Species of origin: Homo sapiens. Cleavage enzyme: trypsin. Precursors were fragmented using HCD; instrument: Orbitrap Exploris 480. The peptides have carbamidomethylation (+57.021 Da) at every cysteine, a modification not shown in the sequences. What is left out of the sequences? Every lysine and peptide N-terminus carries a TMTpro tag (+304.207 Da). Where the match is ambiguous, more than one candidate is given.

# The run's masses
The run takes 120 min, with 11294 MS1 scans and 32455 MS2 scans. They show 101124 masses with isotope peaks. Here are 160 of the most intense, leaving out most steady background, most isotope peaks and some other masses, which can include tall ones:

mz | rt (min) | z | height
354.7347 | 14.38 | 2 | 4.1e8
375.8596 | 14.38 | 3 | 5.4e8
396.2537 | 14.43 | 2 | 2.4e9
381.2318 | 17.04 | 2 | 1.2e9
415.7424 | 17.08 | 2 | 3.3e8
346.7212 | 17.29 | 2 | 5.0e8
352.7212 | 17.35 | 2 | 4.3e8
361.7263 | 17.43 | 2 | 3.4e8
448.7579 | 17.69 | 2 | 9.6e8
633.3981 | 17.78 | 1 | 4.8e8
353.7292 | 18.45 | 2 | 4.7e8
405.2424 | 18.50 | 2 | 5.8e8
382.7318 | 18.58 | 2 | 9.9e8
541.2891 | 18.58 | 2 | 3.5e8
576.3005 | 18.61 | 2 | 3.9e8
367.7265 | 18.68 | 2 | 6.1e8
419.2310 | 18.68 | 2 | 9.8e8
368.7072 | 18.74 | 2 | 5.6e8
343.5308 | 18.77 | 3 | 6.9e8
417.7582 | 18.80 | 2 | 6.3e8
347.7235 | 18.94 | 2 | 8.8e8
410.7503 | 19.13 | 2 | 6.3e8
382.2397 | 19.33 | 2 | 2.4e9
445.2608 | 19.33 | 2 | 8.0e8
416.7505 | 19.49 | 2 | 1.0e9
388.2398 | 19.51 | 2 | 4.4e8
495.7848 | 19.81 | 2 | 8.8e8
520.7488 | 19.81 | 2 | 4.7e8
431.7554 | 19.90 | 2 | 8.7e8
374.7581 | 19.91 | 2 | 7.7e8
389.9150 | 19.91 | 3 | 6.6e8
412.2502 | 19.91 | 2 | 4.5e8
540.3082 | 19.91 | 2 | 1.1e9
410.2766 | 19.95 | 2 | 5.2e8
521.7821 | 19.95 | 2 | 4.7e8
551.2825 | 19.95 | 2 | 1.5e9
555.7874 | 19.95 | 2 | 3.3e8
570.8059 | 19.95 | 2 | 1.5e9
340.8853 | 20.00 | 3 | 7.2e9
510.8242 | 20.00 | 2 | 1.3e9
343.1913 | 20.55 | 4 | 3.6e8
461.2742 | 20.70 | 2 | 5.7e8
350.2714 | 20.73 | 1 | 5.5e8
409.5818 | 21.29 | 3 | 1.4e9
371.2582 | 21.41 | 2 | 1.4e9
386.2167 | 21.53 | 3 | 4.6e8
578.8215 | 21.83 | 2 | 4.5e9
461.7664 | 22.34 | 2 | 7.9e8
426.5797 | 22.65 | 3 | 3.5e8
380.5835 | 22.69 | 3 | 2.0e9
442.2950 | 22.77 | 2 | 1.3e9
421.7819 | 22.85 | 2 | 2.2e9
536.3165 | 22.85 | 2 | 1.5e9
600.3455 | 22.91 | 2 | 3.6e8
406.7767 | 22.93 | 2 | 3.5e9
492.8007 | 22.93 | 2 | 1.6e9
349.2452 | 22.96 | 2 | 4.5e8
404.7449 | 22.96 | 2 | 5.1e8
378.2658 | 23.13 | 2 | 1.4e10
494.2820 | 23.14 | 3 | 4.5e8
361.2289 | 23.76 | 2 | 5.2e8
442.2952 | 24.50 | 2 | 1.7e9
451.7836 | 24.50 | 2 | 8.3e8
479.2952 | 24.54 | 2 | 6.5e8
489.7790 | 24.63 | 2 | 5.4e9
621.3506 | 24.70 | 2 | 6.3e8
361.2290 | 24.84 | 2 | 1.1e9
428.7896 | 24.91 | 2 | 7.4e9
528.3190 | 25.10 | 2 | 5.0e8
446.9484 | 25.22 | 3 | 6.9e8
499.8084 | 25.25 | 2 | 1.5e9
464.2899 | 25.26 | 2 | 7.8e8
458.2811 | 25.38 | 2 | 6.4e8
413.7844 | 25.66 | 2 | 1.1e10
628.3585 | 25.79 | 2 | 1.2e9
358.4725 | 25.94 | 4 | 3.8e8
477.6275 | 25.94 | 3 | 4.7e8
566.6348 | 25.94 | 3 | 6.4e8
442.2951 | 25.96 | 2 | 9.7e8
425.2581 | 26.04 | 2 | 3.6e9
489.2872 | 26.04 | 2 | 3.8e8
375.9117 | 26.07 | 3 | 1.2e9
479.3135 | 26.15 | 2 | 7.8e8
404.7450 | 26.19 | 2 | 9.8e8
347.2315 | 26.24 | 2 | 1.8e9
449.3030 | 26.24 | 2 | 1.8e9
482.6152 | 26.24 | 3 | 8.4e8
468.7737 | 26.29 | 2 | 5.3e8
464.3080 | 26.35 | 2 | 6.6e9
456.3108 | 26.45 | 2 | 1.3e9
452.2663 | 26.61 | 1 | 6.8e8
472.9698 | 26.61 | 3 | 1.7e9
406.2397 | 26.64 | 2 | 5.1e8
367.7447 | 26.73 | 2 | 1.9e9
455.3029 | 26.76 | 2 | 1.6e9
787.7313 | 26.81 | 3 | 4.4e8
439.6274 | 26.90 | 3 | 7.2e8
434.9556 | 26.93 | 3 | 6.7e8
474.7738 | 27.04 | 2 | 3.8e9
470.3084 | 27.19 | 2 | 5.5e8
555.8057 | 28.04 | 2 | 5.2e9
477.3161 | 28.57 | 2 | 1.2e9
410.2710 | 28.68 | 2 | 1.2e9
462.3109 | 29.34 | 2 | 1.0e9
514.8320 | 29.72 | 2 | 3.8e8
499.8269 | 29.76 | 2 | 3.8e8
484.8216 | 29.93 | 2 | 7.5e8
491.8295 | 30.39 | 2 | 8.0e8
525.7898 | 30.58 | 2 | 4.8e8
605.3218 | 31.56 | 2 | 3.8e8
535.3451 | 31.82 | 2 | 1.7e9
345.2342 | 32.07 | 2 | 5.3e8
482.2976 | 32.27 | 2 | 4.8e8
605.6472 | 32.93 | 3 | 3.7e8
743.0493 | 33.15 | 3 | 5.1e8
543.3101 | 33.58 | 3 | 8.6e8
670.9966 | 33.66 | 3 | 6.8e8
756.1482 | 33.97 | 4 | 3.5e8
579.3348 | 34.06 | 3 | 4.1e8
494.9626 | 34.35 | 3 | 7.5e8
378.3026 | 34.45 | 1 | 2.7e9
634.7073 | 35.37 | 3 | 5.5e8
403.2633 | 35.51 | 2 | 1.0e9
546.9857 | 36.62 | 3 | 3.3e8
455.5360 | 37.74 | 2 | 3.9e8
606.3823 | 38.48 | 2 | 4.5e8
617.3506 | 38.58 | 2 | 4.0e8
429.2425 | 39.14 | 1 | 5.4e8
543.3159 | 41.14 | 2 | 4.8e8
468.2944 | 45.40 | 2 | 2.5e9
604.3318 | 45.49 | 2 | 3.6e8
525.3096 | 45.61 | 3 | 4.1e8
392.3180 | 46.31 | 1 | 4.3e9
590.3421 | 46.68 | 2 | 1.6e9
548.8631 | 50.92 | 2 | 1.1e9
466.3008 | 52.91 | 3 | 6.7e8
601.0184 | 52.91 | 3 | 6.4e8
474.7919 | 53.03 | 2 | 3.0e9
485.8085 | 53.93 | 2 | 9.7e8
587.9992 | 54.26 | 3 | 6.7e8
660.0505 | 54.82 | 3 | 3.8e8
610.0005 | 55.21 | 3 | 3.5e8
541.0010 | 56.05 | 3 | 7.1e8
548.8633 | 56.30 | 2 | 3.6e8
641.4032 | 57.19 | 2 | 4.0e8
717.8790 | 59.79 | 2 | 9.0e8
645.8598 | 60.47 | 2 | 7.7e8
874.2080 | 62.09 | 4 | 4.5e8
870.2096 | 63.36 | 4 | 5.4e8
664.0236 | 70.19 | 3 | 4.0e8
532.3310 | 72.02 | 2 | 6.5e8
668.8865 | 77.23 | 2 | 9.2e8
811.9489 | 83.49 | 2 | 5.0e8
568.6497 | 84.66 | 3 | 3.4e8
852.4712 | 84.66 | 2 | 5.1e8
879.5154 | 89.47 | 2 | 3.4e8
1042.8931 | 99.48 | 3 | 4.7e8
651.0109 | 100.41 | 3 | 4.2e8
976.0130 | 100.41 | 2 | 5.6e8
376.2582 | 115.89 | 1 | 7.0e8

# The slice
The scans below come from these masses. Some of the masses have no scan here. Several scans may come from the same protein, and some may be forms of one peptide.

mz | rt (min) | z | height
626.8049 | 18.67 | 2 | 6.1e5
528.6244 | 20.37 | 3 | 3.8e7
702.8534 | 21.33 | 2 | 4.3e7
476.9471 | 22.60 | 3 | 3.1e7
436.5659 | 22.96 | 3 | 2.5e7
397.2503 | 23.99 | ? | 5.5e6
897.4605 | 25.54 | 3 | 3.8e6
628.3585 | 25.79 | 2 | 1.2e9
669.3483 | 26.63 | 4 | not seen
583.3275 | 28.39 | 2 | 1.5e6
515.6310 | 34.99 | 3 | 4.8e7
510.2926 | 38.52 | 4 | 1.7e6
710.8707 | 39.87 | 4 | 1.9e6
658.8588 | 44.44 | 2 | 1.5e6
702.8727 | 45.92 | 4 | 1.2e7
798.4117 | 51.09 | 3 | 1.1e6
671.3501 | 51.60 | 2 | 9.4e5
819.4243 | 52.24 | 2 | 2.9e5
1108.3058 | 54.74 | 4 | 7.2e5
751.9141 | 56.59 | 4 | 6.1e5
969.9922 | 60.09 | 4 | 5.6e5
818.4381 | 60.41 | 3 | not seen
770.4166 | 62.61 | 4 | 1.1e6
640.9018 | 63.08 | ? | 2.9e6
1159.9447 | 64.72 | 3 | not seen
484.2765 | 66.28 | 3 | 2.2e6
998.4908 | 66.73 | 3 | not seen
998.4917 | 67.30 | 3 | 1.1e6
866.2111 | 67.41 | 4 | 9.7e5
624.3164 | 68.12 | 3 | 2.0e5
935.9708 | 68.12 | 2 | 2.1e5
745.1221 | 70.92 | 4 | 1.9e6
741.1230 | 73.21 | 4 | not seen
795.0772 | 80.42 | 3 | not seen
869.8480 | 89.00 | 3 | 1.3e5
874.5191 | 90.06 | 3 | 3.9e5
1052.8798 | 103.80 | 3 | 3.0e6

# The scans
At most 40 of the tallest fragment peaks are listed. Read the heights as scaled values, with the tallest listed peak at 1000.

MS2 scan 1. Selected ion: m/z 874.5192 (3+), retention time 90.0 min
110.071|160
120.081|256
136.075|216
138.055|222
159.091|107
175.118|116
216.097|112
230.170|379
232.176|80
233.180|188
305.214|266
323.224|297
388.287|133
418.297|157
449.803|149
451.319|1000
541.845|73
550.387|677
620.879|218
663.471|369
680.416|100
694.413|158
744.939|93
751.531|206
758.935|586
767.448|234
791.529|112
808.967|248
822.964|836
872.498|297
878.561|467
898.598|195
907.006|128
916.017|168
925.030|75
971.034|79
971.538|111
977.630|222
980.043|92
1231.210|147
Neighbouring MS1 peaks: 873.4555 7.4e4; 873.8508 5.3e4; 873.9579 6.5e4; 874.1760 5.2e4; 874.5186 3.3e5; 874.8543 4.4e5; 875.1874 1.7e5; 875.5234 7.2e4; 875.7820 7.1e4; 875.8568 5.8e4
Top hit: no peptide assigned

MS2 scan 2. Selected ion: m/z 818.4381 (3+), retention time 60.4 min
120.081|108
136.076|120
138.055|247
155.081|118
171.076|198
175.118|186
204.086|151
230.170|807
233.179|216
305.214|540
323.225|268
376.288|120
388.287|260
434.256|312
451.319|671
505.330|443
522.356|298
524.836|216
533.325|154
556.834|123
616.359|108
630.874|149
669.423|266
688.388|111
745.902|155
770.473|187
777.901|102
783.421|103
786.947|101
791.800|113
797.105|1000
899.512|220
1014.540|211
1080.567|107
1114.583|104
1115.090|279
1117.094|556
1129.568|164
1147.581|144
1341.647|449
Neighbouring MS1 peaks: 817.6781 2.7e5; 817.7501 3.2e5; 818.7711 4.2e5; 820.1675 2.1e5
Top hit: EVM[Oxidation]KPDDDETFAK
Reliability: secure
From: Supervillin (SVIL, O95425)
Matched peaks: imm. F at 120.08 | intact tag at 305.21 | b1 at 434.26 | y1 at 451.32 | a2 at 505.33 | y2 at 522.36 | b2 at 533.33 | b4²⁺ at 556.83 | b3-CH4SO at 616.36 | y3 at 669.42 | y4 at 770.47 | b8²⁺ at 777.90 | precursor-CH4SO³⁺ at 797.11 | y5 at 899.51 | y6 at 1014.54 | y7 at 1129.57 | y9 at 1341.65

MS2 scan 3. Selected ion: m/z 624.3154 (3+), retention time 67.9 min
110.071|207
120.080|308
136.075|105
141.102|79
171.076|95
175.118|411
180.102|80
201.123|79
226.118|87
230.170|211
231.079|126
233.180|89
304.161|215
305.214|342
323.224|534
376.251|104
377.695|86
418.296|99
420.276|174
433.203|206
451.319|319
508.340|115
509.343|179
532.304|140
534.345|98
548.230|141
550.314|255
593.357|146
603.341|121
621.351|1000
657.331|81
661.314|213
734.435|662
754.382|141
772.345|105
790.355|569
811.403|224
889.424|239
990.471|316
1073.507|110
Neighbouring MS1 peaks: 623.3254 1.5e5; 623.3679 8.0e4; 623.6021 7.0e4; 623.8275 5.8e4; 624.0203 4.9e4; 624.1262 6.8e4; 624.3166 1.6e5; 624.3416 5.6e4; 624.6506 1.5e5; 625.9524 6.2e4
Top hit: GTSALM[Oxidation]TVELDEER
Reliability: secure
From: Supervillin (SVIL, O95425)
Matched peaks: y1 at 175.12 | internal-TV at 201.12 | y2 at 304.16 | intact tag at 305.21 | y3 at 433.20 | b3-H2O at 532.30 | y4 at 548.23 | b3 at 550.31 | a4 at 593.36 | b4-H2O at 603.34 | b4 at 621.35 | y5 at 661.31 | b5 at 734.44 | y6-H2O at 772.35 | y6 at 790.36 | y7 at 889.42 | y8 at 990.47 | y9-CH4SO at 1073.51

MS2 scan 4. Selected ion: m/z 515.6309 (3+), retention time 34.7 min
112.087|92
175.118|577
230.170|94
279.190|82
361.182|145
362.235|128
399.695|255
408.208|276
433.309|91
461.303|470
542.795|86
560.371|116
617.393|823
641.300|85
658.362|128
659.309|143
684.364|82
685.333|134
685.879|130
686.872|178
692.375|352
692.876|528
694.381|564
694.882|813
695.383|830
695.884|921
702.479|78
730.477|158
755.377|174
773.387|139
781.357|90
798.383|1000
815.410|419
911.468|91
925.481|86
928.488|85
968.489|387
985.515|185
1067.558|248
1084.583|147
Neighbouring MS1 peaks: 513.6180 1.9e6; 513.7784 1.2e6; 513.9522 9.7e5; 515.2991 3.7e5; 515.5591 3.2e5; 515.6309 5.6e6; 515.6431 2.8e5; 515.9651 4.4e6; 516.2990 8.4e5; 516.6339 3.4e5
Top hit: GVVGLP[Oxidation]GQRGER
Reliability: favoured
From: Collagen alpha-1(I) chain (COL1A1, P02452), if the peptide is right
Matched peaks: imm. R-NH3 at 112.09 | y1 at 175.12 | y3 at 361.18 | b1 at 362.24 | y7-NH3²⁺ at 399.70 | y7²⁺ at 408.21 | a2 at 433.31 | b2 at 461.30 | y10²⁺ at 542.80 | b3 at 560.37 | b4 at 617.39 | internal-P[Oxidation]GQRGE at 641.30 | y6-NH3 at 685.33 | a5 at 702.48 | b5 at 730.48 | y7-NH3 at 798.38 | y7 at 815.41 | y8-NH3 at 911.47 | y8 at 928.49 | y9-NH3 at 968.49 | y9 at 985.52 | y10-NH3 at 1067.56 | y10 at 1084.58

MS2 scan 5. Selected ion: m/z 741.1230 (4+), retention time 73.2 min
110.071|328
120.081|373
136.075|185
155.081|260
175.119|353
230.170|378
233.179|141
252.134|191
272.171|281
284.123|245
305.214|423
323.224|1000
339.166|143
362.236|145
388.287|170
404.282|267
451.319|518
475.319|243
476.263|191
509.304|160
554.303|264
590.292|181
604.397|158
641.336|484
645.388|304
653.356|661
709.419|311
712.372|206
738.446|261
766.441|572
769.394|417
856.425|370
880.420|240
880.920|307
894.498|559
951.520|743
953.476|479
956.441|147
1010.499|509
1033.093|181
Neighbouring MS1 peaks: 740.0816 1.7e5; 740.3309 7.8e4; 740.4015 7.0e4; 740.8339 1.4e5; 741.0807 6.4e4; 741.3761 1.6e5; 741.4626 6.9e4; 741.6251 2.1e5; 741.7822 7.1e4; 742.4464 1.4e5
Top hit: GFSGLQGPPGPPGSPGEQGPSGASGPAGPR
Reliability: secure
From: Collagen alpha-1(I) chain (COL1A1, P02452)
Matched peaks: imm. F at 120.08 | internal-GP at 155.08 | y1 at 175.12 | internal-GPP at 252.13 | y2 at 272.17 | internal-PGE at 284.12 | intact tag at 305.21 | internal-PPGS at 339.17 | b1 at 362.24 | b2 at 509.30 | y6 at 554.30 | y7 at 641.34 | b4 at 653.36 | y8 at 712.37 | a5 at 738.45 | b5 at 766.44 | y9 at 769.39 | y10 at 856.43 | y20²⁺ at 880.42 | y20²⁺+i at 880.92 | b6 at 894.50 | b7 at 951.52 | y11 at 953.48 | y12 at 1010.50

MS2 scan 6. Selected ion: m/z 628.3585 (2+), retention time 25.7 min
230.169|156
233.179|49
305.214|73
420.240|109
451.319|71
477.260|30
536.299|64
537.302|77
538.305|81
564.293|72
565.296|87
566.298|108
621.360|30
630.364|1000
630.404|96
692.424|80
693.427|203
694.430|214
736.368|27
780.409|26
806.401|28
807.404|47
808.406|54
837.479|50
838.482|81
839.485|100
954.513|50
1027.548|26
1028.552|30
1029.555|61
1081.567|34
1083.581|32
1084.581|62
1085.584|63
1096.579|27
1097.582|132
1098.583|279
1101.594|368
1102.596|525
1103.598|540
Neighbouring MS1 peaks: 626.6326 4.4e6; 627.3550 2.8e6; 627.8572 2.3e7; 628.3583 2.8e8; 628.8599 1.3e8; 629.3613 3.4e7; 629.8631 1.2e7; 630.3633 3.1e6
Top hit: DGSP[Oxidation]GAK
Reliability: uncertain
From: Collagen alpha-1(I) chain (COL1A1, P02452), if the peptide is right
Matched peaks: intact tag at 305.21 | b1 at 420.24 | y1 at 451.32 | b2 at 477.26 | a3 at 536.30 | b3 at 564.29 | y4 at 692.42

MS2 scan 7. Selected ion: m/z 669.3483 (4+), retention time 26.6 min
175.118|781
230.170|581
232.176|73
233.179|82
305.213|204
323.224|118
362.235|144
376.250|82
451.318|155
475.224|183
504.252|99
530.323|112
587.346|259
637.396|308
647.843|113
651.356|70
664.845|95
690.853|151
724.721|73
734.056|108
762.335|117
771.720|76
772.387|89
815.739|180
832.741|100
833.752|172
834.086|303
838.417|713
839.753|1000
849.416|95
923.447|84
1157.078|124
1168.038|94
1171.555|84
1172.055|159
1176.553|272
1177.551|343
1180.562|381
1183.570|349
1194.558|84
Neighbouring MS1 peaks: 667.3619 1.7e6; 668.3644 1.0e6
Top hit: GPAGPQGPRGDKGETGEQGDR
Reliability: probable
From: Collagen alpha-1(I) chain (COL1A1, P02452)
Matched peaks: y1 at 175.12 | intact tag at 305.21 | b1 at 362.24 | y4 at 475.22 | b3 at 530.32 | b4 at 587.35 | b11²⁺ at 647.84 | precursor-H2O⁴⁺ at 664.85 | y10²⁺ at 690.85 | b17³⁺ at 734.06 | y7 at 762.34 | y20³⁺ at 771.72 | b20³⁺ at 834.09 | y15-NH3²⁺ at 923.45 | y20²⁺ at 1157.08

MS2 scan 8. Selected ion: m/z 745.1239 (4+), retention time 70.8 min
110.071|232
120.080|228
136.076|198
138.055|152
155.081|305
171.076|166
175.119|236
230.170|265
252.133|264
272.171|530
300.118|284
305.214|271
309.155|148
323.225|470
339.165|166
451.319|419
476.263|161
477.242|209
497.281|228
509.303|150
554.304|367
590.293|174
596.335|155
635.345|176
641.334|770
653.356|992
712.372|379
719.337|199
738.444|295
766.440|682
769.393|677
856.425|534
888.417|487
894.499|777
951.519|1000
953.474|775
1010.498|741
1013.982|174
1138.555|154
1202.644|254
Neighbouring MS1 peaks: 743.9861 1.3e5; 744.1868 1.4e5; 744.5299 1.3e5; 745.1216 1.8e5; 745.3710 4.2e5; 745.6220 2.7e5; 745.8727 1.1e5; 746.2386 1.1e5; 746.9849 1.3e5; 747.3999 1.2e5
Against scan 5, this peptide measures about 16.00 Da heavier. Recurring here: that scan's y2, y6, y7, y8, y9, y10, y11 and y12. Shifted by that mass, divided by the ion's charge: that scan's y20²⁺ to 888.42.
Top hit: GFSGLQGPPGPPGSP[Oxidation]GEQGPSGASGPAGPR
Reliability: uncertain
Lower-ranked matches: GFSGLQGPPGPP[Oxidation]GSPGEQGPSGASGPAGPR - outside chance
From: Collagen alpha-1(I) chain (COL1A1, P02452), if the peptide is right
Matched peaks under the best match: imm. F at 120.08 | internal-GP at 155.08 | internal-P[Oxidation]G at 171.08 | y1 at 175.12 | internal-GPP at 252.13 | y2 at 272.17 | internal-P[Oxidation]GE at 300.12 | intact tag at 305.21 | internal-GPPG at 309.16 | internal-PPGS at 339.17 | y11²⁺ at 477.24 | y5 at 497.28 | b2 at 509.30 | y6 at 554.30 | b3 at 596.34 | b4-H2O at 635.35 | y7 at 641.33 | b4 at 653.36 | y8 at 712.37 | y16²⁺ at 719.34 | a5 at 738.44 | b5 at 766.44 | y9 at 769.39 | y10 at 856.43 | y20²⁺ at 888.42 | b6 at 894.50 | b7 at 951.52 | y11 at 953.47 | y12 at 1010.50 | y23²⁺ at 1013.98 | y13 at 1138.56 | b10 at 1202.64

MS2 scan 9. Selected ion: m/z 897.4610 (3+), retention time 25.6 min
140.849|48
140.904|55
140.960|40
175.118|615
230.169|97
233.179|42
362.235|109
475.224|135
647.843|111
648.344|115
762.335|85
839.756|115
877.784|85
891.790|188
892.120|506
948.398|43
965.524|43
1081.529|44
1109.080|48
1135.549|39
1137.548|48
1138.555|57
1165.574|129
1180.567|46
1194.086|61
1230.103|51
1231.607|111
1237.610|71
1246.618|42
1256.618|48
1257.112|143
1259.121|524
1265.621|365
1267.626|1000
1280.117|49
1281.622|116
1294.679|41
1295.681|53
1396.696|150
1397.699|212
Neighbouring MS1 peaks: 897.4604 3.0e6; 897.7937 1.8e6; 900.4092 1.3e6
Top hit: no reliable match

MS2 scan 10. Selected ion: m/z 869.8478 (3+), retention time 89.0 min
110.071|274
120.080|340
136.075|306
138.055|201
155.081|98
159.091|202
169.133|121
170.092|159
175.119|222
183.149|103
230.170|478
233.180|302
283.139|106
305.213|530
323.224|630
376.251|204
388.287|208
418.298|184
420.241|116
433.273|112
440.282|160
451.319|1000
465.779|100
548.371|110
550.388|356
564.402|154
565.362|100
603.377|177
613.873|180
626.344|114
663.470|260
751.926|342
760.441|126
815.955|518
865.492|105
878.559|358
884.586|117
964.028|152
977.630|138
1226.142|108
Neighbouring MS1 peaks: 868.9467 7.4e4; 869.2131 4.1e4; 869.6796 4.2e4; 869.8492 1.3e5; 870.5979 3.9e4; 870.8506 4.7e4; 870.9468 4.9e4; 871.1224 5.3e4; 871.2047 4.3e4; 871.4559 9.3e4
Top hit: KFPSGTFEQVSQLVK
Reliability: secure
From: Vitamin D-binding protein (GC, P02774)
Matched peaks: imm. F at 120.08 | intact tag at 305.21 | y1 at 451.32 | y2 at 550.39 | b6²⁺ at 613.87 | y3 at 663.47 | b8²⁺ at 751.93 | b9²⁺ at 815.96 | b10²⁺ at 865.49 | y5 at 878.56 | b2 at 884.59 | b12-H2O²⁺ at 964.03 | y6 at 977.63

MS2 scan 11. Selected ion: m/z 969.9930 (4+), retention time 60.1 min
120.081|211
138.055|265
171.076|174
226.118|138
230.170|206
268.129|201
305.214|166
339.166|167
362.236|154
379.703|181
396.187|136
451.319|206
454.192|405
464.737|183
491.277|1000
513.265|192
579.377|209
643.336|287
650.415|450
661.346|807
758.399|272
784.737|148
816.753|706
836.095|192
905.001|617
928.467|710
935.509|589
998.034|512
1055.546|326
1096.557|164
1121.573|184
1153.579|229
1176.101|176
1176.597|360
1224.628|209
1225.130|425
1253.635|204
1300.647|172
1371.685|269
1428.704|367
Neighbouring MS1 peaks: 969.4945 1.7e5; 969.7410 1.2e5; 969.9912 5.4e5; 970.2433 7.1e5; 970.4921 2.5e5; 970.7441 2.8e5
Top hit: GEP[Oxidation]GPP[Oxidation]GPAGFAGP[Oxidation]P[Oxidation]GADGQP[Oxidation]GAKGEP[Oxidation]GDAGAK
Reliability: uncertain
From: Collagen alpha-1(I) chain (COL1A1, P02452), if the peptide is right
Matched peaks: imm. F at 120.08 | internal-P[Oxidation]G at 171.08 | internal-GPA at 226.12 | internal-P[Oxidation]GP at 268.13 | intact tag at 305.21 | internal-P[Oxidation]GPA at 339.17 | b1 at 362.24 | internal-P[Oxidation]GPAG at 396.19 | y1 at 451.32 | b2 at 491.28 | y3 at 579.38 | b4-H2O at 643.34 | y4 at 650.42 | b4 at 661.35 | b5 at 758.40 | y21³⁺ at 836.10 | b7 at 928.47 | y7 at 935.51 | b9 at 1096.56 | y9 at 1121.57 | b10 at 1153.58 | y20²⁺ at 1225.13 | y21²⁺ at 1253.64 | b11 at 1300.65 | b12 at 1371.69 | b13 at 1428.70

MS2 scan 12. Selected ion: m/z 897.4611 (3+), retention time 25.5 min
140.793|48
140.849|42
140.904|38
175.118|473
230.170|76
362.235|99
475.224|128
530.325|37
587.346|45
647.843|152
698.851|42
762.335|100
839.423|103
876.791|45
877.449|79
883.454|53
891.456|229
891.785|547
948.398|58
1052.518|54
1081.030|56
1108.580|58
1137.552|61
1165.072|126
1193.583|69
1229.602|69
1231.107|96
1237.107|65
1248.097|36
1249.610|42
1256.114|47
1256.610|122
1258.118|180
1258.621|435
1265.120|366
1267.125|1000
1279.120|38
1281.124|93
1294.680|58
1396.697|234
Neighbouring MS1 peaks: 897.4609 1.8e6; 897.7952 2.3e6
Top hit: not identified

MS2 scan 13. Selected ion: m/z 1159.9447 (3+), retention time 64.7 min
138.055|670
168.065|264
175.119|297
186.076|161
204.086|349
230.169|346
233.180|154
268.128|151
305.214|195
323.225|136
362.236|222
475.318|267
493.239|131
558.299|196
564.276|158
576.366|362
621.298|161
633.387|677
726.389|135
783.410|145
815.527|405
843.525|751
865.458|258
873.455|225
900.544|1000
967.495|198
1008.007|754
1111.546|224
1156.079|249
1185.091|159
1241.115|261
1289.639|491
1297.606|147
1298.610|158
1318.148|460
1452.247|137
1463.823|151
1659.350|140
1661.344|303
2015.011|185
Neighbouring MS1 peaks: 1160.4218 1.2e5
Top hit: GLTGPIGPP[Oxidation]GPAGAP[Oxidation]GDKGESGPSGPAGPTGAR
Reliability: favoured
From: Collagen alpha-1(I) chain (COL1A1, P02452), if the peptide is right
Matched peaks: y1 at 175.12 | internal-GPP[Oxidation] at 268.13 | intact tag at 305.21 | b1 at 362.24 | b2 at 475.32 | internal-PP[Oxidation]GPAG at 493.24 | y6 at 558.30 | b3 at 576.37 | b4 at 633.39 | y8 at 726.39 | y9 at 783.41 | a6 at 815.53 | b6 at 843.53 | y16²⁺ at 865.46 | b7 at 900.54 | y11 at 967.50 | y19²⁺ at 1008.01 | y13 at 1111.55 | y23²⁺ at 1156.08 | y25²⁺ at 1241.12 | y26²⁺ at 1289.64 | y15 at 1297.61 | y15+i at 1298.61 | y27²⁺ at 1318.15 | b27-NH3²⁺ at 1452.25 | b14 at 1463.82 | y19 at 2015.01

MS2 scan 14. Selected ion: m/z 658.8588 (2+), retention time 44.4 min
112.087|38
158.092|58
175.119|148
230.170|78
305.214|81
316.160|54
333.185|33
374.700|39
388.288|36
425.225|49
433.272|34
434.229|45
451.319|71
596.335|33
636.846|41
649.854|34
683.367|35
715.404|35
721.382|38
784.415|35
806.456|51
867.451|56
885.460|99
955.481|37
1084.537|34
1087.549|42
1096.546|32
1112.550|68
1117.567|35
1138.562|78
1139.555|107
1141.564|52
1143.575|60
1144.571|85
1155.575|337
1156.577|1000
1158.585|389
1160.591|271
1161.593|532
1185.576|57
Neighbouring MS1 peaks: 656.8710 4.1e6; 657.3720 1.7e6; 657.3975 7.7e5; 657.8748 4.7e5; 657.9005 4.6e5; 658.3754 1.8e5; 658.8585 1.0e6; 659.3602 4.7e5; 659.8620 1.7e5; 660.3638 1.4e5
Top hit: GSFSTTVTGR
Reliability: probable
From: Apolipoprotein(a) (LPA, P08519)
Matched peaks: imm. R-NH3 at 112.09 | y1-NH3 at 158.09 | y1 at 175.12 | intact tag at 305.21 | y3-NH3 at 316.16 | y3 at 333.19 | b3 at 596.34 | precursor-H2O²⁺ at 649.85 | b4 at 683.37 | y7 at 721.38 | b5 at 784.42 | b6-H2O at 867.45 | b6 at 885.46 | y9 at 955.48

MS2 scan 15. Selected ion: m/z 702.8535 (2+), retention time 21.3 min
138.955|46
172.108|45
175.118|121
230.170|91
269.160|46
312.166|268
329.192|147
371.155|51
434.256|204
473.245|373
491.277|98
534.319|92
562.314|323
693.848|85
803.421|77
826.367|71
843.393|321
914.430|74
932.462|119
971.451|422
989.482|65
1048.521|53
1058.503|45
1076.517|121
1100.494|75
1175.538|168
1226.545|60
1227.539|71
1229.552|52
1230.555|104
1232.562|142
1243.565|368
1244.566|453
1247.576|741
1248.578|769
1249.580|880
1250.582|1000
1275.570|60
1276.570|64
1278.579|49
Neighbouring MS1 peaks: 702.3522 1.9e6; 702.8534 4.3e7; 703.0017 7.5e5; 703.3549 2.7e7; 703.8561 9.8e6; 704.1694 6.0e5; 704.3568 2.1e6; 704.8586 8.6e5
Top hit: EGAP[Oxidation]GAEGSPGR
Reliability: favoured
From: Collagen alpha-1(I) chain (COL1A1, P02452), if the peptide is right
Matched peaks: y1 at 175.12 | y3-NH3 at 312.17 | y3 at 329.19 | internal-P[Oxidation]GAE at 371.16 | b1 at 434.26 | y5 at 473.25 | b2 at 491.28 | a3 at 534.32 | b3 at 562.31 | precursor-H2O²⁺ at 693.85 | b6 at 803.42 | y9-NH3 at 826.37 | y9 at 843.39 | y10 at 914.43 | b7 at 932.46 | y11 at 971.45 | b8 at 989.48 | a9 at 1048.52 | b9-H2O at 1058.50 | b9 at 1076.52

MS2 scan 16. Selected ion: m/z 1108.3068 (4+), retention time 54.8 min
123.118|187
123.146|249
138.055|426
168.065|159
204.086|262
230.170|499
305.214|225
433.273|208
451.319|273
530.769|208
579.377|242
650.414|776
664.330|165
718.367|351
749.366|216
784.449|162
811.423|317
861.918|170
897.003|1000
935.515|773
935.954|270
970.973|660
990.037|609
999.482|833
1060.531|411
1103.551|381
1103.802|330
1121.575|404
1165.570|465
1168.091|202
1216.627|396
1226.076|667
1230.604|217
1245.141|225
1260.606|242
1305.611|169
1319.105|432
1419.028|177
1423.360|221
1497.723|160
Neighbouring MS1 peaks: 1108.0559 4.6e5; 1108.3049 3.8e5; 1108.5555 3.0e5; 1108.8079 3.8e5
Top hit: GAP[Oxidation]GDRGEP[Oxidation]GPP[Oxidation]GPAGFAGPP[Oxidation]GADGQP[Oxidation]GAKGEP[Oxidation]GDAGAK
Reliability: outside chance
From: Collagen alpha-1(I) chain (COL1A1, P02452), if the peptide is right
Matched peaks: intact tag at 305.21 | b2 at 433.27 | y1 at 451.32 | b8²⁺ at 530.77 | y3 at 579.38 | y4 at 650.41 | b11²⁺ at 664.33 | b5 at 718.37 | b13²⁺ at 749.37 | b16²⁺ at 861.92 | y7 at 935.52 | b18²⁺ at 970.97 | b19²⁺ at 999.48 | b8 at 1060.53 | precursor-H2O⁴⁺ at 1103.80 | y9 at 1121.58 | b24²⁺ at 1226.08 | b10 at 1230.60 | b13 at 1497.72

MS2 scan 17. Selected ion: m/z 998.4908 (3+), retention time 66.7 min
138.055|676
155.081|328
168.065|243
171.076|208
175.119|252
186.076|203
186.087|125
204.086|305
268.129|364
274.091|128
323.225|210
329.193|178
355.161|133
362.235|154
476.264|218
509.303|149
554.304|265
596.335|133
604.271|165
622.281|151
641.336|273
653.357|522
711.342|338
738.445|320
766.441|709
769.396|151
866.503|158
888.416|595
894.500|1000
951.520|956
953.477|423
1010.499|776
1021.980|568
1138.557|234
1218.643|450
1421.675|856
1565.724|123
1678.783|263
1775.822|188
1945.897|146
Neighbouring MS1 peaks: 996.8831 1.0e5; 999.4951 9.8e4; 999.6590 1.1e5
Compared with scan 5, the neutral mass is about 31.99 Da heavier. The peaks in common include that scan's b6, b7, y1, y6, y7, y9, y11 and y12.
Top hit: GFSGLQGPP[Oxidation]GPP[Oxidation]GSPGEQGPSGASGPAGPR
Reliability: favoured
From: Collagen alpha-1(I) chain (COL1A1, P02452), if the peptide is right
Matched peaks: internal-GP at 155.08 | internal-P[Oxidation]G at 171.08 | y1 at 175.12 | internal-QG at 186.09 | internal-GPP[Oxidation] at 268.13 | y3 at 329.19 | internal-PP[Oxidation]GS at 355.16 | b1 at 362.24 | b2 at 509.30 | y6 at 554.30 | b3 at 596.34 | y7 at 641.34 | b4 at 653.36 | y16²⁺ at 711.34 | a5 at 738.45 | b5 at 766.44 | y9 at 769.40 | a6 at 866.50 | y20²⁺ at 888.42 | b6 at 894.50 | b7 at 951.52 | y11 at 953.48 | y12 at 1010.50 | y23²⁺ at 1021.98 | y13 at 1138.56 | b10 at 1218.64 | y16 at 1421.68 | y18 at 1565.72 | y19 at 1678.78 | y20 at 1775.82 | y22 at 1945.90

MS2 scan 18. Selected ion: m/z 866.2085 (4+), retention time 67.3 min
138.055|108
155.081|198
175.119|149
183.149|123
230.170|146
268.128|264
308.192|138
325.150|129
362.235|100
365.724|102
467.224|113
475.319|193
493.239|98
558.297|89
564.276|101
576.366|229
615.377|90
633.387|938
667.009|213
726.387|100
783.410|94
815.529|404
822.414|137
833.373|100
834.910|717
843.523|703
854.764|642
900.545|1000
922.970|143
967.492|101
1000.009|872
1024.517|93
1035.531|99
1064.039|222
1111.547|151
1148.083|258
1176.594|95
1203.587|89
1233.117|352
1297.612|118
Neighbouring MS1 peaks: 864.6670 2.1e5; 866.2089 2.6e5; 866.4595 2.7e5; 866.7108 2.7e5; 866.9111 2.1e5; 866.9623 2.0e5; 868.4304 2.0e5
Top hit: GLTGPIGPP[Oxidation]GPAGAPGDKGESGPSGPAGPTGAR
Reliability: probable
From: Collagen alpha-1(I) chain (COL1A1, P02452)
Matched peaks: internal-GP at 155.08 | y1 at 175.12 | internal-GPP[Oxidation] at 268.13 | internal-GPP[Oxidation]G at 325.15 | b1 at 362.24 | internal-P[Oxidation]GPAGA at 467.22 | b2 at 475.32 | internal-PP[Oxidation]GPAG at 493.24 | y6 at 558.30 | b3 at 576.37 | b4-H2O at 615.38 | b4 at 633.39 | y19³⁺ at 667.01 | y8 at 726.39 | y9 at 783.41 | a6 at 815.53 | y25³⁺ at 822.41 | b6 at 843.52 | y26³⁺ at 854.76 | b7 at 900.55 | y17²⁺ at 922.97 | y11 at 967.49 | y19²⁺ at 1000.01 | y12 at 1024.52 | y20²⁺ at 1035.53 | y21²⁺ at 1064.04 | y13 at 1111.55 | y23²⁺ at 1148.08 | y24²⁺ at 1176.59 | y25²⁺ at 1233.12 | y15 at 1297.61

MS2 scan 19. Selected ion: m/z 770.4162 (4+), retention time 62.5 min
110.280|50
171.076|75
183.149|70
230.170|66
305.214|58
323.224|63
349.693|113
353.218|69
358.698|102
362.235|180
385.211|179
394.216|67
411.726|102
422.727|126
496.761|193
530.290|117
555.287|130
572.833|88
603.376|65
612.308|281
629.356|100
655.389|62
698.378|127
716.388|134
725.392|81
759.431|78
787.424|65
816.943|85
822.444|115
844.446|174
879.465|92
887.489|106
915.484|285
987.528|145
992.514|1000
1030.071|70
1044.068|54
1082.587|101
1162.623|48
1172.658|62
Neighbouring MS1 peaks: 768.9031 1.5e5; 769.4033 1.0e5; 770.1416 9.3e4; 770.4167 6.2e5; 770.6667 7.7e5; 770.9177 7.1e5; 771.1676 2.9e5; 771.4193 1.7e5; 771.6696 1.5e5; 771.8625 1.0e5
Top hit: GPP[Oxidation]GSAGAP[Oxidation]GKDGLNGLP[Oxidation]GPIGP[Oxidation]P[Oxidation]GPR
Reliability: outside chance
Lower-ranked matches: GPP[Oxidation]GSAGAP[Oxidation]GKDGLNGLP[Oxidation]GPIGPP[Oxidation]GP[Oxidation]R - outside chance
From: Collagen alpha-1(I) chain (COL1A1, P02452), if the peptide is right
Matched peaks under the best match: internal-P[Oxidation]G at 171.08 | intact tag at 305.21 | b1 at 362.24 | y8²⁺ at 411.73 | y10²⁺ at 496.76 | y5 at 555.29 | internal-P[Oxidation]GK at 603.38 | y6 at 612.31 | b4 at 629.36 | b5-H2O at 698.38 | b5 at 716.39 | y7 at 725.39 | b11²⁺ at 759.43 | b6 at 787.42 | b12²⁺ at 816.94 | y8 at 822.44 | b7 at 844.45 | y9 at 879.47 | a8 at 887.49 | b8 at 915.48 | b16²⁺ at 987.53 | y10 at 992.51 | b17²⁺ at 1044.07 | y19²⁺ at 1082.59 | y12 at 1162.62

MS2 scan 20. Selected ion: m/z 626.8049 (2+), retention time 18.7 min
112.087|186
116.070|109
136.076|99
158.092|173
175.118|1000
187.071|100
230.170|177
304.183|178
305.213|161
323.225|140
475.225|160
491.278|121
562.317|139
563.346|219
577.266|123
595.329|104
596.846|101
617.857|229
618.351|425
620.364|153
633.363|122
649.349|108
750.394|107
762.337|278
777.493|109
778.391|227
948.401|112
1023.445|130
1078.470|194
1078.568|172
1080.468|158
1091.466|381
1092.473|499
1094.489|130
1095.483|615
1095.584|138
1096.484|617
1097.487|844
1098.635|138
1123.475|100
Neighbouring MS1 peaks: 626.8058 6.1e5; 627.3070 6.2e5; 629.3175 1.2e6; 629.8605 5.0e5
Against scan 7, this peptide measures about 1421.77 Da lighter. Recurring here: that scan's y1, y4 and y7.
Top hit: GETGEQGDR
Reliability: probable
From: Collagen alpha-1(I) chain (COL1A1, P02452)
Matched peaks: imm. R-NH3 at 112.09 | y1-NH3 at 158.09 | y1 at 175.12 | intact tag at 305.21 | y4 at 475.23 | b2 at 491.28 | b4 at 649.35 | a5 at 750.39 | y7 at 762.34 | b5 at 778.39

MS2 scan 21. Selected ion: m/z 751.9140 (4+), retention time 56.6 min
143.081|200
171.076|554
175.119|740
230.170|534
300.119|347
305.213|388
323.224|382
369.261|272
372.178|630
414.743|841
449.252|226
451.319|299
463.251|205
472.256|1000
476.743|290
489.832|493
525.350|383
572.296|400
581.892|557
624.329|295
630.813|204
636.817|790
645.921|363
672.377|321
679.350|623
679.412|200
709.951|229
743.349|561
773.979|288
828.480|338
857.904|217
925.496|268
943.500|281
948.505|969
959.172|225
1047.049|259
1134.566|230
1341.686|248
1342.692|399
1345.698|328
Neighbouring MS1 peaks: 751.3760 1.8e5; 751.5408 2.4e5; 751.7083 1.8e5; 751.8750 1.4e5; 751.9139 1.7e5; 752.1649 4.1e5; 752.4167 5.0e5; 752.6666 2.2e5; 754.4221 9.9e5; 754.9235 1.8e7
Top hit: KIQALQQQADEAEDRAQGLQR
Reliability: secure
From: Tropomyosin alpha-4 chain (TPM4, P67936)
Matched peaks: y1 at 175.12 | intact tag at 305.21 | b1²⁺ at 369.26 | y7²⁺ at 414.74 | y8-H2O²⁺ at 463.25 | y8²⁺ at 472.26 | b3²⁺ at 489.83 | b4²⁺ at 525.35 | y10²⁺ at 572.30 | b5²⁺ at 581.89 | y11²⁺ at 636.82 | b6²⁺ at 645.92 | y6 at 672.38 | b7²⁺ at 709.95 | b8²⁺ at 773.98 | y7 at 828.48 | y15²⁺ at 857.90 | y8-H2O at 925.50 | y8 at 943.50 | y20²⁺ at 1134.57

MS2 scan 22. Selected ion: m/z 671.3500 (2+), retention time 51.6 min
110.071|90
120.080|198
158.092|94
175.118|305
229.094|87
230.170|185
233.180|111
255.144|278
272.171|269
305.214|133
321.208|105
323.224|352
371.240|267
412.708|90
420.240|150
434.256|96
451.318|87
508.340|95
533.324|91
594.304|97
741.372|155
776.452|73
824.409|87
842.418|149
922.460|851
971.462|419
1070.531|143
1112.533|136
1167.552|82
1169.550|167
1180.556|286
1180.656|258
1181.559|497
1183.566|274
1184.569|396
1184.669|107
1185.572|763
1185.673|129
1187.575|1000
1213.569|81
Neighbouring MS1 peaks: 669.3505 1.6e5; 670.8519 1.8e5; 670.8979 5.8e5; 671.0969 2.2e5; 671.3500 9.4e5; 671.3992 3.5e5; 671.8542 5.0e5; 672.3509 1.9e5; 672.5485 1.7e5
Top hit: DSSFTEVPR
Reliability: secure
From: Supervillin (SVIL, O95425)
Matched peaks: imm. F at 120.08 | y1-NH3 at 158.09 | y1 at 175.12 | y2-NH3 at 255.14 | y2 at 272.17 | intact tag at 305.21 | y3 at 371.24 | b1 at 420.24 | b3 at 594.30 | b4 at 741.37 | b5-H2O at 824.41 | b5 at 842.42 | y8 at 922.46 | b6 at 971.46 | b7 at 1070.53

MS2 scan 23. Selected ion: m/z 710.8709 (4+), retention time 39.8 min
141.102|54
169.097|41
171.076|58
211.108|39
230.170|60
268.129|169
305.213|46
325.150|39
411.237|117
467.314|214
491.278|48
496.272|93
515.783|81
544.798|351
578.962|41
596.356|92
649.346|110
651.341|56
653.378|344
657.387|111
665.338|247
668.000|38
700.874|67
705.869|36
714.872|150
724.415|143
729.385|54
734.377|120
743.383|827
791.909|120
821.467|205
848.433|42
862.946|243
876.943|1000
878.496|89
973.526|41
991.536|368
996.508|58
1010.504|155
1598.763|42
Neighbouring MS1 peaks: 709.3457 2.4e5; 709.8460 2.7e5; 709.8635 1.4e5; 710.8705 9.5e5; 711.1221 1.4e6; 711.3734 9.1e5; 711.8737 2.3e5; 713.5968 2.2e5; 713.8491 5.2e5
Top hit: unassigned

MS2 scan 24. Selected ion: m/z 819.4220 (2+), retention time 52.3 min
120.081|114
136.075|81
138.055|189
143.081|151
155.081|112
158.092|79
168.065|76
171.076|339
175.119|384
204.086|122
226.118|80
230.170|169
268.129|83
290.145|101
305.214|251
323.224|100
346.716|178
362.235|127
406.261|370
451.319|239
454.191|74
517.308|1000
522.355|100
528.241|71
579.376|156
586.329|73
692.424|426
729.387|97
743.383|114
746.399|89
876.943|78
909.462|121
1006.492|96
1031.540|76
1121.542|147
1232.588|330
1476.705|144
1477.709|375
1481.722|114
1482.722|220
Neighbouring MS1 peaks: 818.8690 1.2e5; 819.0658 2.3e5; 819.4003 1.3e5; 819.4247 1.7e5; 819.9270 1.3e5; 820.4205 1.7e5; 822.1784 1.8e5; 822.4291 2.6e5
Top hit: TPENYPN[Deamidated]AGLTR
Reliability: secure
From: Apolipoprotein(a) (LPA, P08519)
Matched peaks: imm. Y at 136.08 | y1-NH3 at 158.09 | y1 at 175.12 | intact tag at 305.21 | b1 at 406.26 | y5 at 517.31 | y7 at 729.39 | b4 at 746.40 | b5 at 909.46 | y9 at 1006.49 | b7 at 1121.54 | y11 at 1232.59

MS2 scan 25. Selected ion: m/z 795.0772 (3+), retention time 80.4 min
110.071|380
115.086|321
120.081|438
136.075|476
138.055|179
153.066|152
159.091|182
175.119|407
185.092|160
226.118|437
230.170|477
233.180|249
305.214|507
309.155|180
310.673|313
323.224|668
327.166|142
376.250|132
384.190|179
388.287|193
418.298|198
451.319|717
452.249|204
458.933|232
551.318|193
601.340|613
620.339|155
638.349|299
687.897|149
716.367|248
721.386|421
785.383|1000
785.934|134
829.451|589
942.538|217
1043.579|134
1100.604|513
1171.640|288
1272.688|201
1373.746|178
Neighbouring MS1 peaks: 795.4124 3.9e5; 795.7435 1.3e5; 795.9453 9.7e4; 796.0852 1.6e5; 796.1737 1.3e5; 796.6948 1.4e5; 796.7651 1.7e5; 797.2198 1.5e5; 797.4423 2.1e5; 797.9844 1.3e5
Top hit: M[Oxidation]VSM[Oxidation]PQTTAGTILDGVNVGR
Reliability: secure
From: Supervillin (SVIL, O95425)
Matched peaks: y1 at 175.12 | internal-PQ at 226.12 | intact tag at 305.21 | internal-PQT-H2O at 309.16 | internal-PQT at 327.17 | b1 at 452.25 | b2 at 551.32 | y6 at 601.34 | b3-H2O at 620.34 | b3 at 638.35 | y7 at 716.37 | b4-CH4SO at 721.39 | b4 at 785.38 | y8 at 829.45 | y9 at 942.54 | y10 at 1043.58 | y11 at 1100.60 | y12 at 1171.64 | y13 at 1272.69 | y14 at 1373.75

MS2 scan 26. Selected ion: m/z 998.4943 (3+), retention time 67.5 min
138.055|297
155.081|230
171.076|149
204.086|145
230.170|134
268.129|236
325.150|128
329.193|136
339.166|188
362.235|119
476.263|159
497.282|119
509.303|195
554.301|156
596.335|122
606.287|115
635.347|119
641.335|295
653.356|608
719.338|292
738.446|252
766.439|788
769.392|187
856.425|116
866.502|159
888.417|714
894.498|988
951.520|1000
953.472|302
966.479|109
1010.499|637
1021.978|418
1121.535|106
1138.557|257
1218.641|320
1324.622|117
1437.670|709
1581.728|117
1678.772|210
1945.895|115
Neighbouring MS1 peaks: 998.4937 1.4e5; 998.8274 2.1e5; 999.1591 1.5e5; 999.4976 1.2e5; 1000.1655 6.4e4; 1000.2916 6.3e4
Compared with scan 5, this peptide measures about 32.00 Da heavier. Shared peaks include that scan's b6, b7, y6, y7, y9, y10, y11 and y12.
Top hit: GFSGLQGPP[Oxidation]GPPGSP[Oxidation]GEQGPSGASGPAGPR
Reliability: favoured
From: Collagen alpha-1(I) chain (COL1A1, P02452), if the peptide is right
Matched peaks: internal-GP at 155.08 | internal-P[Oxidation]G at 171.08 | internal-GPP[Oxidation] at 268.13 | internal-GPP[Oxidation]G at 325.15 | y3 at 329.19 | internal-PPGS at 339.17 | b1 at 362.24 | y5 at 497.28 | b2 at 509.30 | y6 at 554.30 | b3 at 596.34 | b4-H2O at 635.35 | y7 at 641.34 | b4 at 653.36 | y16²⁺ at 719.34 | a5 at 738.45 | b5 at 766.44 | y9 at 769.39 | y10 at 856.43 | a6 at 866.50 | y20²⁺ at 888.42 | b6 at 894.50 | b7 at 951.52 | y11 at 953.47 | y12 at 1010.50 | y23²⁺ at 1021.98 | y13-NH3 at 1121.54 | y13 at 1138.56 | b10 at 1218.64 | y15 at 1324.62 | y16 at 1437.67 | y18 at 1581.73 | y19 at 1678.77 | y22 at 1945.90

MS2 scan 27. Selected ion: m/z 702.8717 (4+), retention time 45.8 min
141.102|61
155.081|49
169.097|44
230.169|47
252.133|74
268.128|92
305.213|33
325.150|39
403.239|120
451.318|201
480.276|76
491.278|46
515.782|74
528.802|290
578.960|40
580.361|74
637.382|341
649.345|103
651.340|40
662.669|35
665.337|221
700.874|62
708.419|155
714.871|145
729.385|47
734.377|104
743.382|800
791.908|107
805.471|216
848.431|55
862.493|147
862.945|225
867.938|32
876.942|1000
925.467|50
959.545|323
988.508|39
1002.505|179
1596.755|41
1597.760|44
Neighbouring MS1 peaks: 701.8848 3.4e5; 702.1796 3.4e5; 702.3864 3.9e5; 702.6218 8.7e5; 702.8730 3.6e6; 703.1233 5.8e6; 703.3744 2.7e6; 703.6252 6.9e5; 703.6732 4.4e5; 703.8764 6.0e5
Top hit: GETGPAGRP[Oxidation]GEVGPP[Oxidation]GPPGPAGEK
Reliability: favoured
From: Collagen alpha-1(I) chain (COL1A1, P02452), if the peptide is right
Matched peaks: internal-PA-CO at 141.10 | internal-GP at 155.08 | internal-PA at 169.10 | internal-GPP at 252.13 | internal-GPP[Oxidation] at 268.13 | intact tag at 305.21 | internal-GPP[Oxidation]G at 325.15 | y5²⁺ at 403.24 | y1 at 451.32 | y7²⁺ at 480.28 | b2 at 491.28 | b8²⁺ at 515.78 | y8²⁺ at 528.80 | y2 at 580.36 | y3 at 637.38 | b4 at 649.35 | b11²⁺ at 665.34 | y4 at 708.42 | b12²⁺ at 714.87 | b13-H2O²⁺ at 734.38 | b13²⁺ at 743.38 | b14²⁺ at 791.91 | y5 at 805.47 | b15²⁺ at 848.43 | y6 at 862.49 | b16-H2O²⁺ at 867.94 | b16²⁺ at 876.94 | b17²⁺ at 925.47 | y7 at 959.55 | b19²⁺ at 1002.51

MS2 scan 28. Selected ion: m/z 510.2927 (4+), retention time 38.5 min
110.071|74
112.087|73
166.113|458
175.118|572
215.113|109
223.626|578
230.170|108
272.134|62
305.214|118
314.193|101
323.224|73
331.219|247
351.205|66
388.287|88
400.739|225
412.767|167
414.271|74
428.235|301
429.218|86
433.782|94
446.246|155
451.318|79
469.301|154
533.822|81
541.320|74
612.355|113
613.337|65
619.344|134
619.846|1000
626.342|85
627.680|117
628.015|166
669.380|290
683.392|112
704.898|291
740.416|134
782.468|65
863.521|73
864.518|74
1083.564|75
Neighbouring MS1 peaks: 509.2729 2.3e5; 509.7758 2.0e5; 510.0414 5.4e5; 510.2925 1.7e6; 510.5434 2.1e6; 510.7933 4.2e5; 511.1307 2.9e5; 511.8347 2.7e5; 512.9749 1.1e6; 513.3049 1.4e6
Top hit: EKAEGDVAALN[Deamidated]RR
Reliability: secure
From: Tropomyosin alpha-4 chain (TPM4, P67936)
Matched peaks: imm. R-NH3 at 112.09 | y2²⁺ at 166.11 | y1 at 175.12 | y3-NH3²⁺ at 215.11 | y3²⁺ at 223.63 | internal-N[Deamidated]R at 272.13 | intact tag at 305.21 | y2-NH3 at 314.19 | y2 at 331.22 | y6²⁺ at 351.21 | y7²⁺ at 400.74 | y3-H2O at 428.24 | y3-NH3 at 429.22 | b2²⁺ at 433.78 | y3 at 446.25 | b3²⁺ at 469.30 | b4²⁺ at 533.82 | y4-H2O at 541.32 | y5-NH3 at 613.34 | b6²⁺ at 619.85 | b7²⁺ at 669.38 | b8²⁺ at 704.90 | b9²⁺ at 740.42

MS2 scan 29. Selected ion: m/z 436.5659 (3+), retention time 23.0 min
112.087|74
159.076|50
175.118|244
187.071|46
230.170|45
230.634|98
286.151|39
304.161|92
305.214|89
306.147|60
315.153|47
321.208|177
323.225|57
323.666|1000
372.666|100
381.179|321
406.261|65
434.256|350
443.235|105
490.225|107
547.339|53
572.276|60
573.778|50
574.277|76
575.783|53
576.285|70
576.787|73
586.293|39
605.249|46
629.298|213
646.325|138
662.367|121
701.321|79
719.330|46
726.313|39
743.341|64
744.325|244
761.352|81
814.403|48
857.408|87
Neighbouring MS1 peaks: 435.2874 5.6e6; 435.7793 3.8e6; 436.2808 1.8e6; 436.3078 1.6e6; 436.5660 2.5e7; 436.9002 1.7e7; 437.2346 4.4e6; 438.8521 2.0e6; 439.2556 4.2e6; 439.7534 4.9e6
Top hit: ELDGERER
Reliability: secure
From: Tropomyosin alpha-4 chain (TPM4, P67936)
Matched peaks: imm. R-NH3 at 112.09 | internal-GE-CO at 159.08 | y1 at 175.12 | internal-GE at 187.07 | y3²⁺ at 230.63 | y2-H2O at 286.15 | y2 at 304.16 | intact tag at 305.21 | y5-NH3²⁺ at 315.15 | y5²⁺ at 323.67 | y6-NH3²⁺ at 372.67 | y6²⁺ at 381.18 | a1 at 406.26 | b1 at 434.26 | y3-NH3 at 443.24 | b2 at 547.34 | y4-NH3 at 572.28 | y5-NH3 at 629.30 | y5 at 646.33 | b3 at 662.37 | y6-H2O at 743.34 | y6-NH3 at 744.33 | y6 at 761.35 | y7-NH3 at 857.41

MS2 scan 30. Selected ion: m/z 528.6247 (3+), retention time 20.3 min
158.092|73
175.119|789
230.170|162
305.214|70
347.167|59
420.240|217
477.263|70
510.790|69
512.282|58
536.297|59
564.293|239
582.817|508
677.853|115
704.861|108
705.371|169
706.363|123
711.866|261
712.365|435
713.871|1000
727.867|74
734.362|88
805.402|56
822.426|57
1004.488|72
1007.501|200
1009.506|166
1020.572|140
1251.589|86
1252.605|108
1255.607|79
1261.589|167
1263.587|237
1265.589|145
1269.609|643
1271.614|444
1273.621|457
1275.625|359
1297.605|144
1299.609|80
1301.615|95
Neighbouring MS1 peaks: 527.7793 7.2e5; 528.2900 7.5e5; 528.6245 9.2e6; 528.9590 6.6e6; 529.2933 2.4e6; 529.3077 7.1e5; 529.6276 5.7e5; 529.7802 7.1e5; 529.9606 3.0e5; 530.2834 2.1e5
Top hit: DGSP[Oxidation]GAKGDR
Reliability: favoured
From: Collagen alpha-1(I) chain (COL1A1, P02452), if the peptide is right
Matched peaks: y1-NH3 at 158.09 | y1 at 175.12 | intact tag at 305.21 | y3 at 347.17 | b1 at 420.24 | b2 at 477.26 | y7²⁺ at 510.79 | a3 at 536.30 | b3 at 564.29 | y9²⁺ at 582.82 | b9²⁺ at 705.37 | a5 at 706.36 | b5 at 734.36 | b6 at 805.40 | y7 at 1020.57

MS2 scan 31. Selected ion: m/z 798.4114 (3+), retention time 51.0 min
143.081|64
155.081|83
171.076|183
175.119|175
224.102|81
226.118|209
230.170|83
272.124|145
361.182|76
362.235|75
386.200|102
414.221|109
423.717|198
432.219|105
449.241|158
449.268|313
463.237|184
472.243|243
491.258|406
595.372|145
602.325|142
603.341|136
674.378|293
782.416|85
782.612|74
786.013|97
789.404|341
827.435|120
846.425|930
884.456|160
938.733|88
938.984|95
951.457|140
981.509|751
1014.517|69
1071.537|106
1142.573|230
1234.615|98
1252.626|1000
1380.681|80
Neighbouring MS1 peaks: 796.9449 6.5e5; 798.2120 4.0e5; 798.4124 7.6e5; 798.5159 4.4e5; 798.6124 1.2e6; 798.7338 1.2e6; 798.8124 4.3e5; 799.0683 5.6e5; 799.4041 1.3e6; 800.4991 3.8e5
Top hit: GSPGADGPAGAPGTP[Oxidation]GPQGIAGQR
Reliability: outside chance
Lower-ranked matches: GSPGADGPAGAP[Oxidation]GTPGPQGIAGQR - outside chance
From: Collagen alpha-1(I) chain (COL1A1, P02452), if the peptide is right
Matched peaks under the best match: y1 at 175.12 | internal-PGA at 226.12 | internal-GTP[Oxidation] at 272.12 | b1 at 362.24 | b2 at 449.27 | b4 at 603.34 | b5 at 674.38 | b6 at 789.40 | b7 at 846.43 | b9 at 1014.52 | b10 at 1071.54 | b11 at 1142.57 | y13-NH3 at 1234.62

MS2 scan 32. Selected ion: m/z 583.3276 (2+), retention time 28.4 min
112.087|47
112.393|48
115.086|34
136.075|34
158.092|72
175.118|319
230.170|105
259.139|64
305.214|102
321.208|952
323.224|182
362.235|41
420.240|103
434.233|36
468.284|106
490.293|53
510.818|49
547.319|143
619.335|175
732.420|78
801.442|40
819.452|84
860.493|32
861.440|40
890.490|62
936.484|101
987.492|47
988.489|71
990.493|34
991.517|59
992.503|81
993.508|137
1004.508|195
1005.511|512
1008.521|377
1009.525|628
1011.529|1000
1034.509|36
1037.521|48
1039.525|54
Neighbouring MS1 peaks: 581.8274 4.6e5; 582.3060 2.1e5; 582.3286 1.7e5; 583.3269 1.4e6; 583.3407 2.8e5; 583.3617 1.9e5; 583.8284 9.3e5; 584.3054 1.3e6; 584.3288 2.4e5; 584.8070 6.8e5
Top hit: GQELSATR
Reliability: secure
From: Supervillin (SVIL, O95425)
Matched peaks: imm. R-NH3 at 112.09 | y1-NH3 at 158.09 | y1 at 175.12 | y2-NH3 at 259.14 | intact tag at 305.21 | b1 at 362.24 | y4 at 434.23 | b2 at 490.29 | y5 at 547.32 | b3 at 619.34 | b4 at 732.42 | b5-H2O at 801.44 | b5 at 819.45 | b6 at 890.49

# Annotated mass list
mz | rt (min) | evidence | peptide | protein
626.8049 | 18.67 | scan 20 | GETGEQGDR | COL1A1
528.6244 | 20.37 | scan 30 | DGSP[Oxidation]GAKGDR (uncertain) | COL1A1, if the peptide is right
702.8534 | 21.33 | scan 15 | EGAP[Oxidation]GAEGSPGR (uncertain) | COL1A1, if the peptide is right
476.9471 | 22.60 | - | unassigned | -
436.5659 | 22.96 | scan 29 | ELDGERER | TPM4
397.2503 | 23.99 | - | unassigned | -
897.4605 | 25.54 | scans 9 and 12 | unassigned | -
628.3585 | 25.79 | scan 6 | DGSP[Oxidation]GAK (only a guess) | COL1A1, if the peptide is right
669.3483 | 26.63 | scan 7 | GPAGPQGPRGDKGETGEQGDR | COL1A1
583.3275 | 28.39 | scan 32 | GQELSATR | SVIL
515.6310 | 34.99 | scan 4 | GVVGLP[Oxidation]GQRGER (uncertain) | COL1A1, if the peptide is right
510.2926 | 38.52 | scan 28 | EKAEGDVAALN[Deamidated]RR | TPM4
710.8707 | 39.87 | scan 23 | unassigned | -
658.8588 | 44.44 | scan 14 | GSFSTTVTGR | LPA
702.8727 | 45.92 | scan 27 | GETGPAGRP[Oxidation]GEVGPP[Oxidation]GPPGPAGEK (uncertain) | COL1A1, if the peptide is right
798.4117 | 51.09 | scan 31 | GSPGADGPAGAPGTP[Oxidation]GPQGIAGQR (only a guess) | COL1A1, if the peptide is right
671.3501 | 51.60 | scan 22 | DSSFTEVPR | SVIL
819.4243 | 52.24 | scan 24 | TPENYPN[Deamidated]AGLTR | LPA
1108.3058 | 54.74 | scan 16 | GAP[Oxidation]GDRGEP[Oxidation]GPP[Oxidation]GPAGFAGPP[Oxidation]GADGQP[Oxidation]GAKGEP[Oxidation]GDAGAK (only a guess) | COL1A1, if the peptide is right
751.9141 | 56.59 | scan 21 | KIQALQQQADEAEDRAQGLQR | TPM4
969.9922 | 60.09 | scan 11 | GEP[Oxidation]GPP[Oxidation]GPAGFAGP[Oxidation]P[Oxidation]GADGQP[Oxidation]GAKGEP[Oxidation]GDAGAK (only a guess) | COL1A1, if the peptide is right
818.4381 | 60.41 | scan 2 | EVM[Oxidation]KPDDDETFAK | SVIL
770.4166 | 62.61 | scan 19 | GPP[Oxidation]GSAGAP[Oxidation]GKDGLNGLP[Oxidation]GPIGP[Oxidation]P[Oxidation]GPR (only a guess) | COL1A1, if the peptide is right
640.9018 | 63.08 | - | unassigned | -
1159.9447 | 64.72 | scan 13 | GLTGPIGPP[Oxidation]GPAGAP[Oxidation]GDKGESGPSGPAGPTGAR (uncertain) | COL1A1, if the peptide is right
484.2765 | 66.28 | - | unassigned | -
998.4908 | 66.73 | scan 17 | GFSGLQGPP[Oxidation]GPP[Oxidation]GSPGEQGPSGASGPAGPR (uncertain) | COL1A1, if the peptide is right
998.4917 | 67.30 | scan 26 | GFSGLQGPP[Oxidation]GPPGSP[Oxidation]GEQGPSGASGPAGPR (uncertain) | COL1A1, if the peptide is right
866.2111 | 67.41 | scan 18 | GLTGPIGPP[Oxidation]GPAGAPGDKGESGPSGPAGPTGAR | COL1A1
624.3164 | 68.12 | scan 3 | GTSALM[Oxidation]TVELDEER | SVIL
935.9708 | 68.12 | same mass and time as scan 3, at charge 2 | GTSALM[Oxidation]TVELDEER | SVIL
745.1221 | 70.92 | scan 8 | GFSGLQGPPGPPGSP[Oxidation]GEQGPSGASGPAGPR (uncertain) | COL1A1, if the peptide is right
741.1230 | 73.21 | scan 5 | GFSGLQGPPGPPGSPGEQGPSGASGPAGPR | COL1A1
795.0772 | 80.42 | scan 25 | M[Oxidation]VSM[Oxidation]PQTTAGTILDGVNVGR | SVIL
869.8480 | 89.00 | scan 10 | KFPSGTFEQVSQLVK | GC
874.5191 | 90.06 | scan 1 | unassigned | -
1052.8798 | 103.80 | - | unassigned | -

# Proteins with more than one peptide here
- Scans 2, 3, 22, 25 and 32: 5 peptides of Supervillin (SVIL, O95425). These scans cover residues 208-215, 236-244, 1298-1310, 1715-1734 and 1827-1840 of its 2214 residues.
- Scans 5, 7, 18 and 20: 4 peptides of Collagen alpha-1(I) chain (COL1A1, P02452). These scans cover residues 764-796, 1085-1105 and 1112-1141 of its 1464 residues. Scans 4, 6, 8, 11, 13, 15, 16, 17, 19, 26, 27, 30 and 31 may belong here too.
- Scans 14 and 24: 2 peptides of Apolipoprotein(a) (LPA, P08519). These scans cover residues 1089-1100 and 1178-1187 of its 2040 residues.
- Scans 21, 28 and 29: 3 peptides of Tropomyosin alpha-4 chain (TPM4, P67936). These scans cover residues 13-41 and 43-55 of its 248 residues.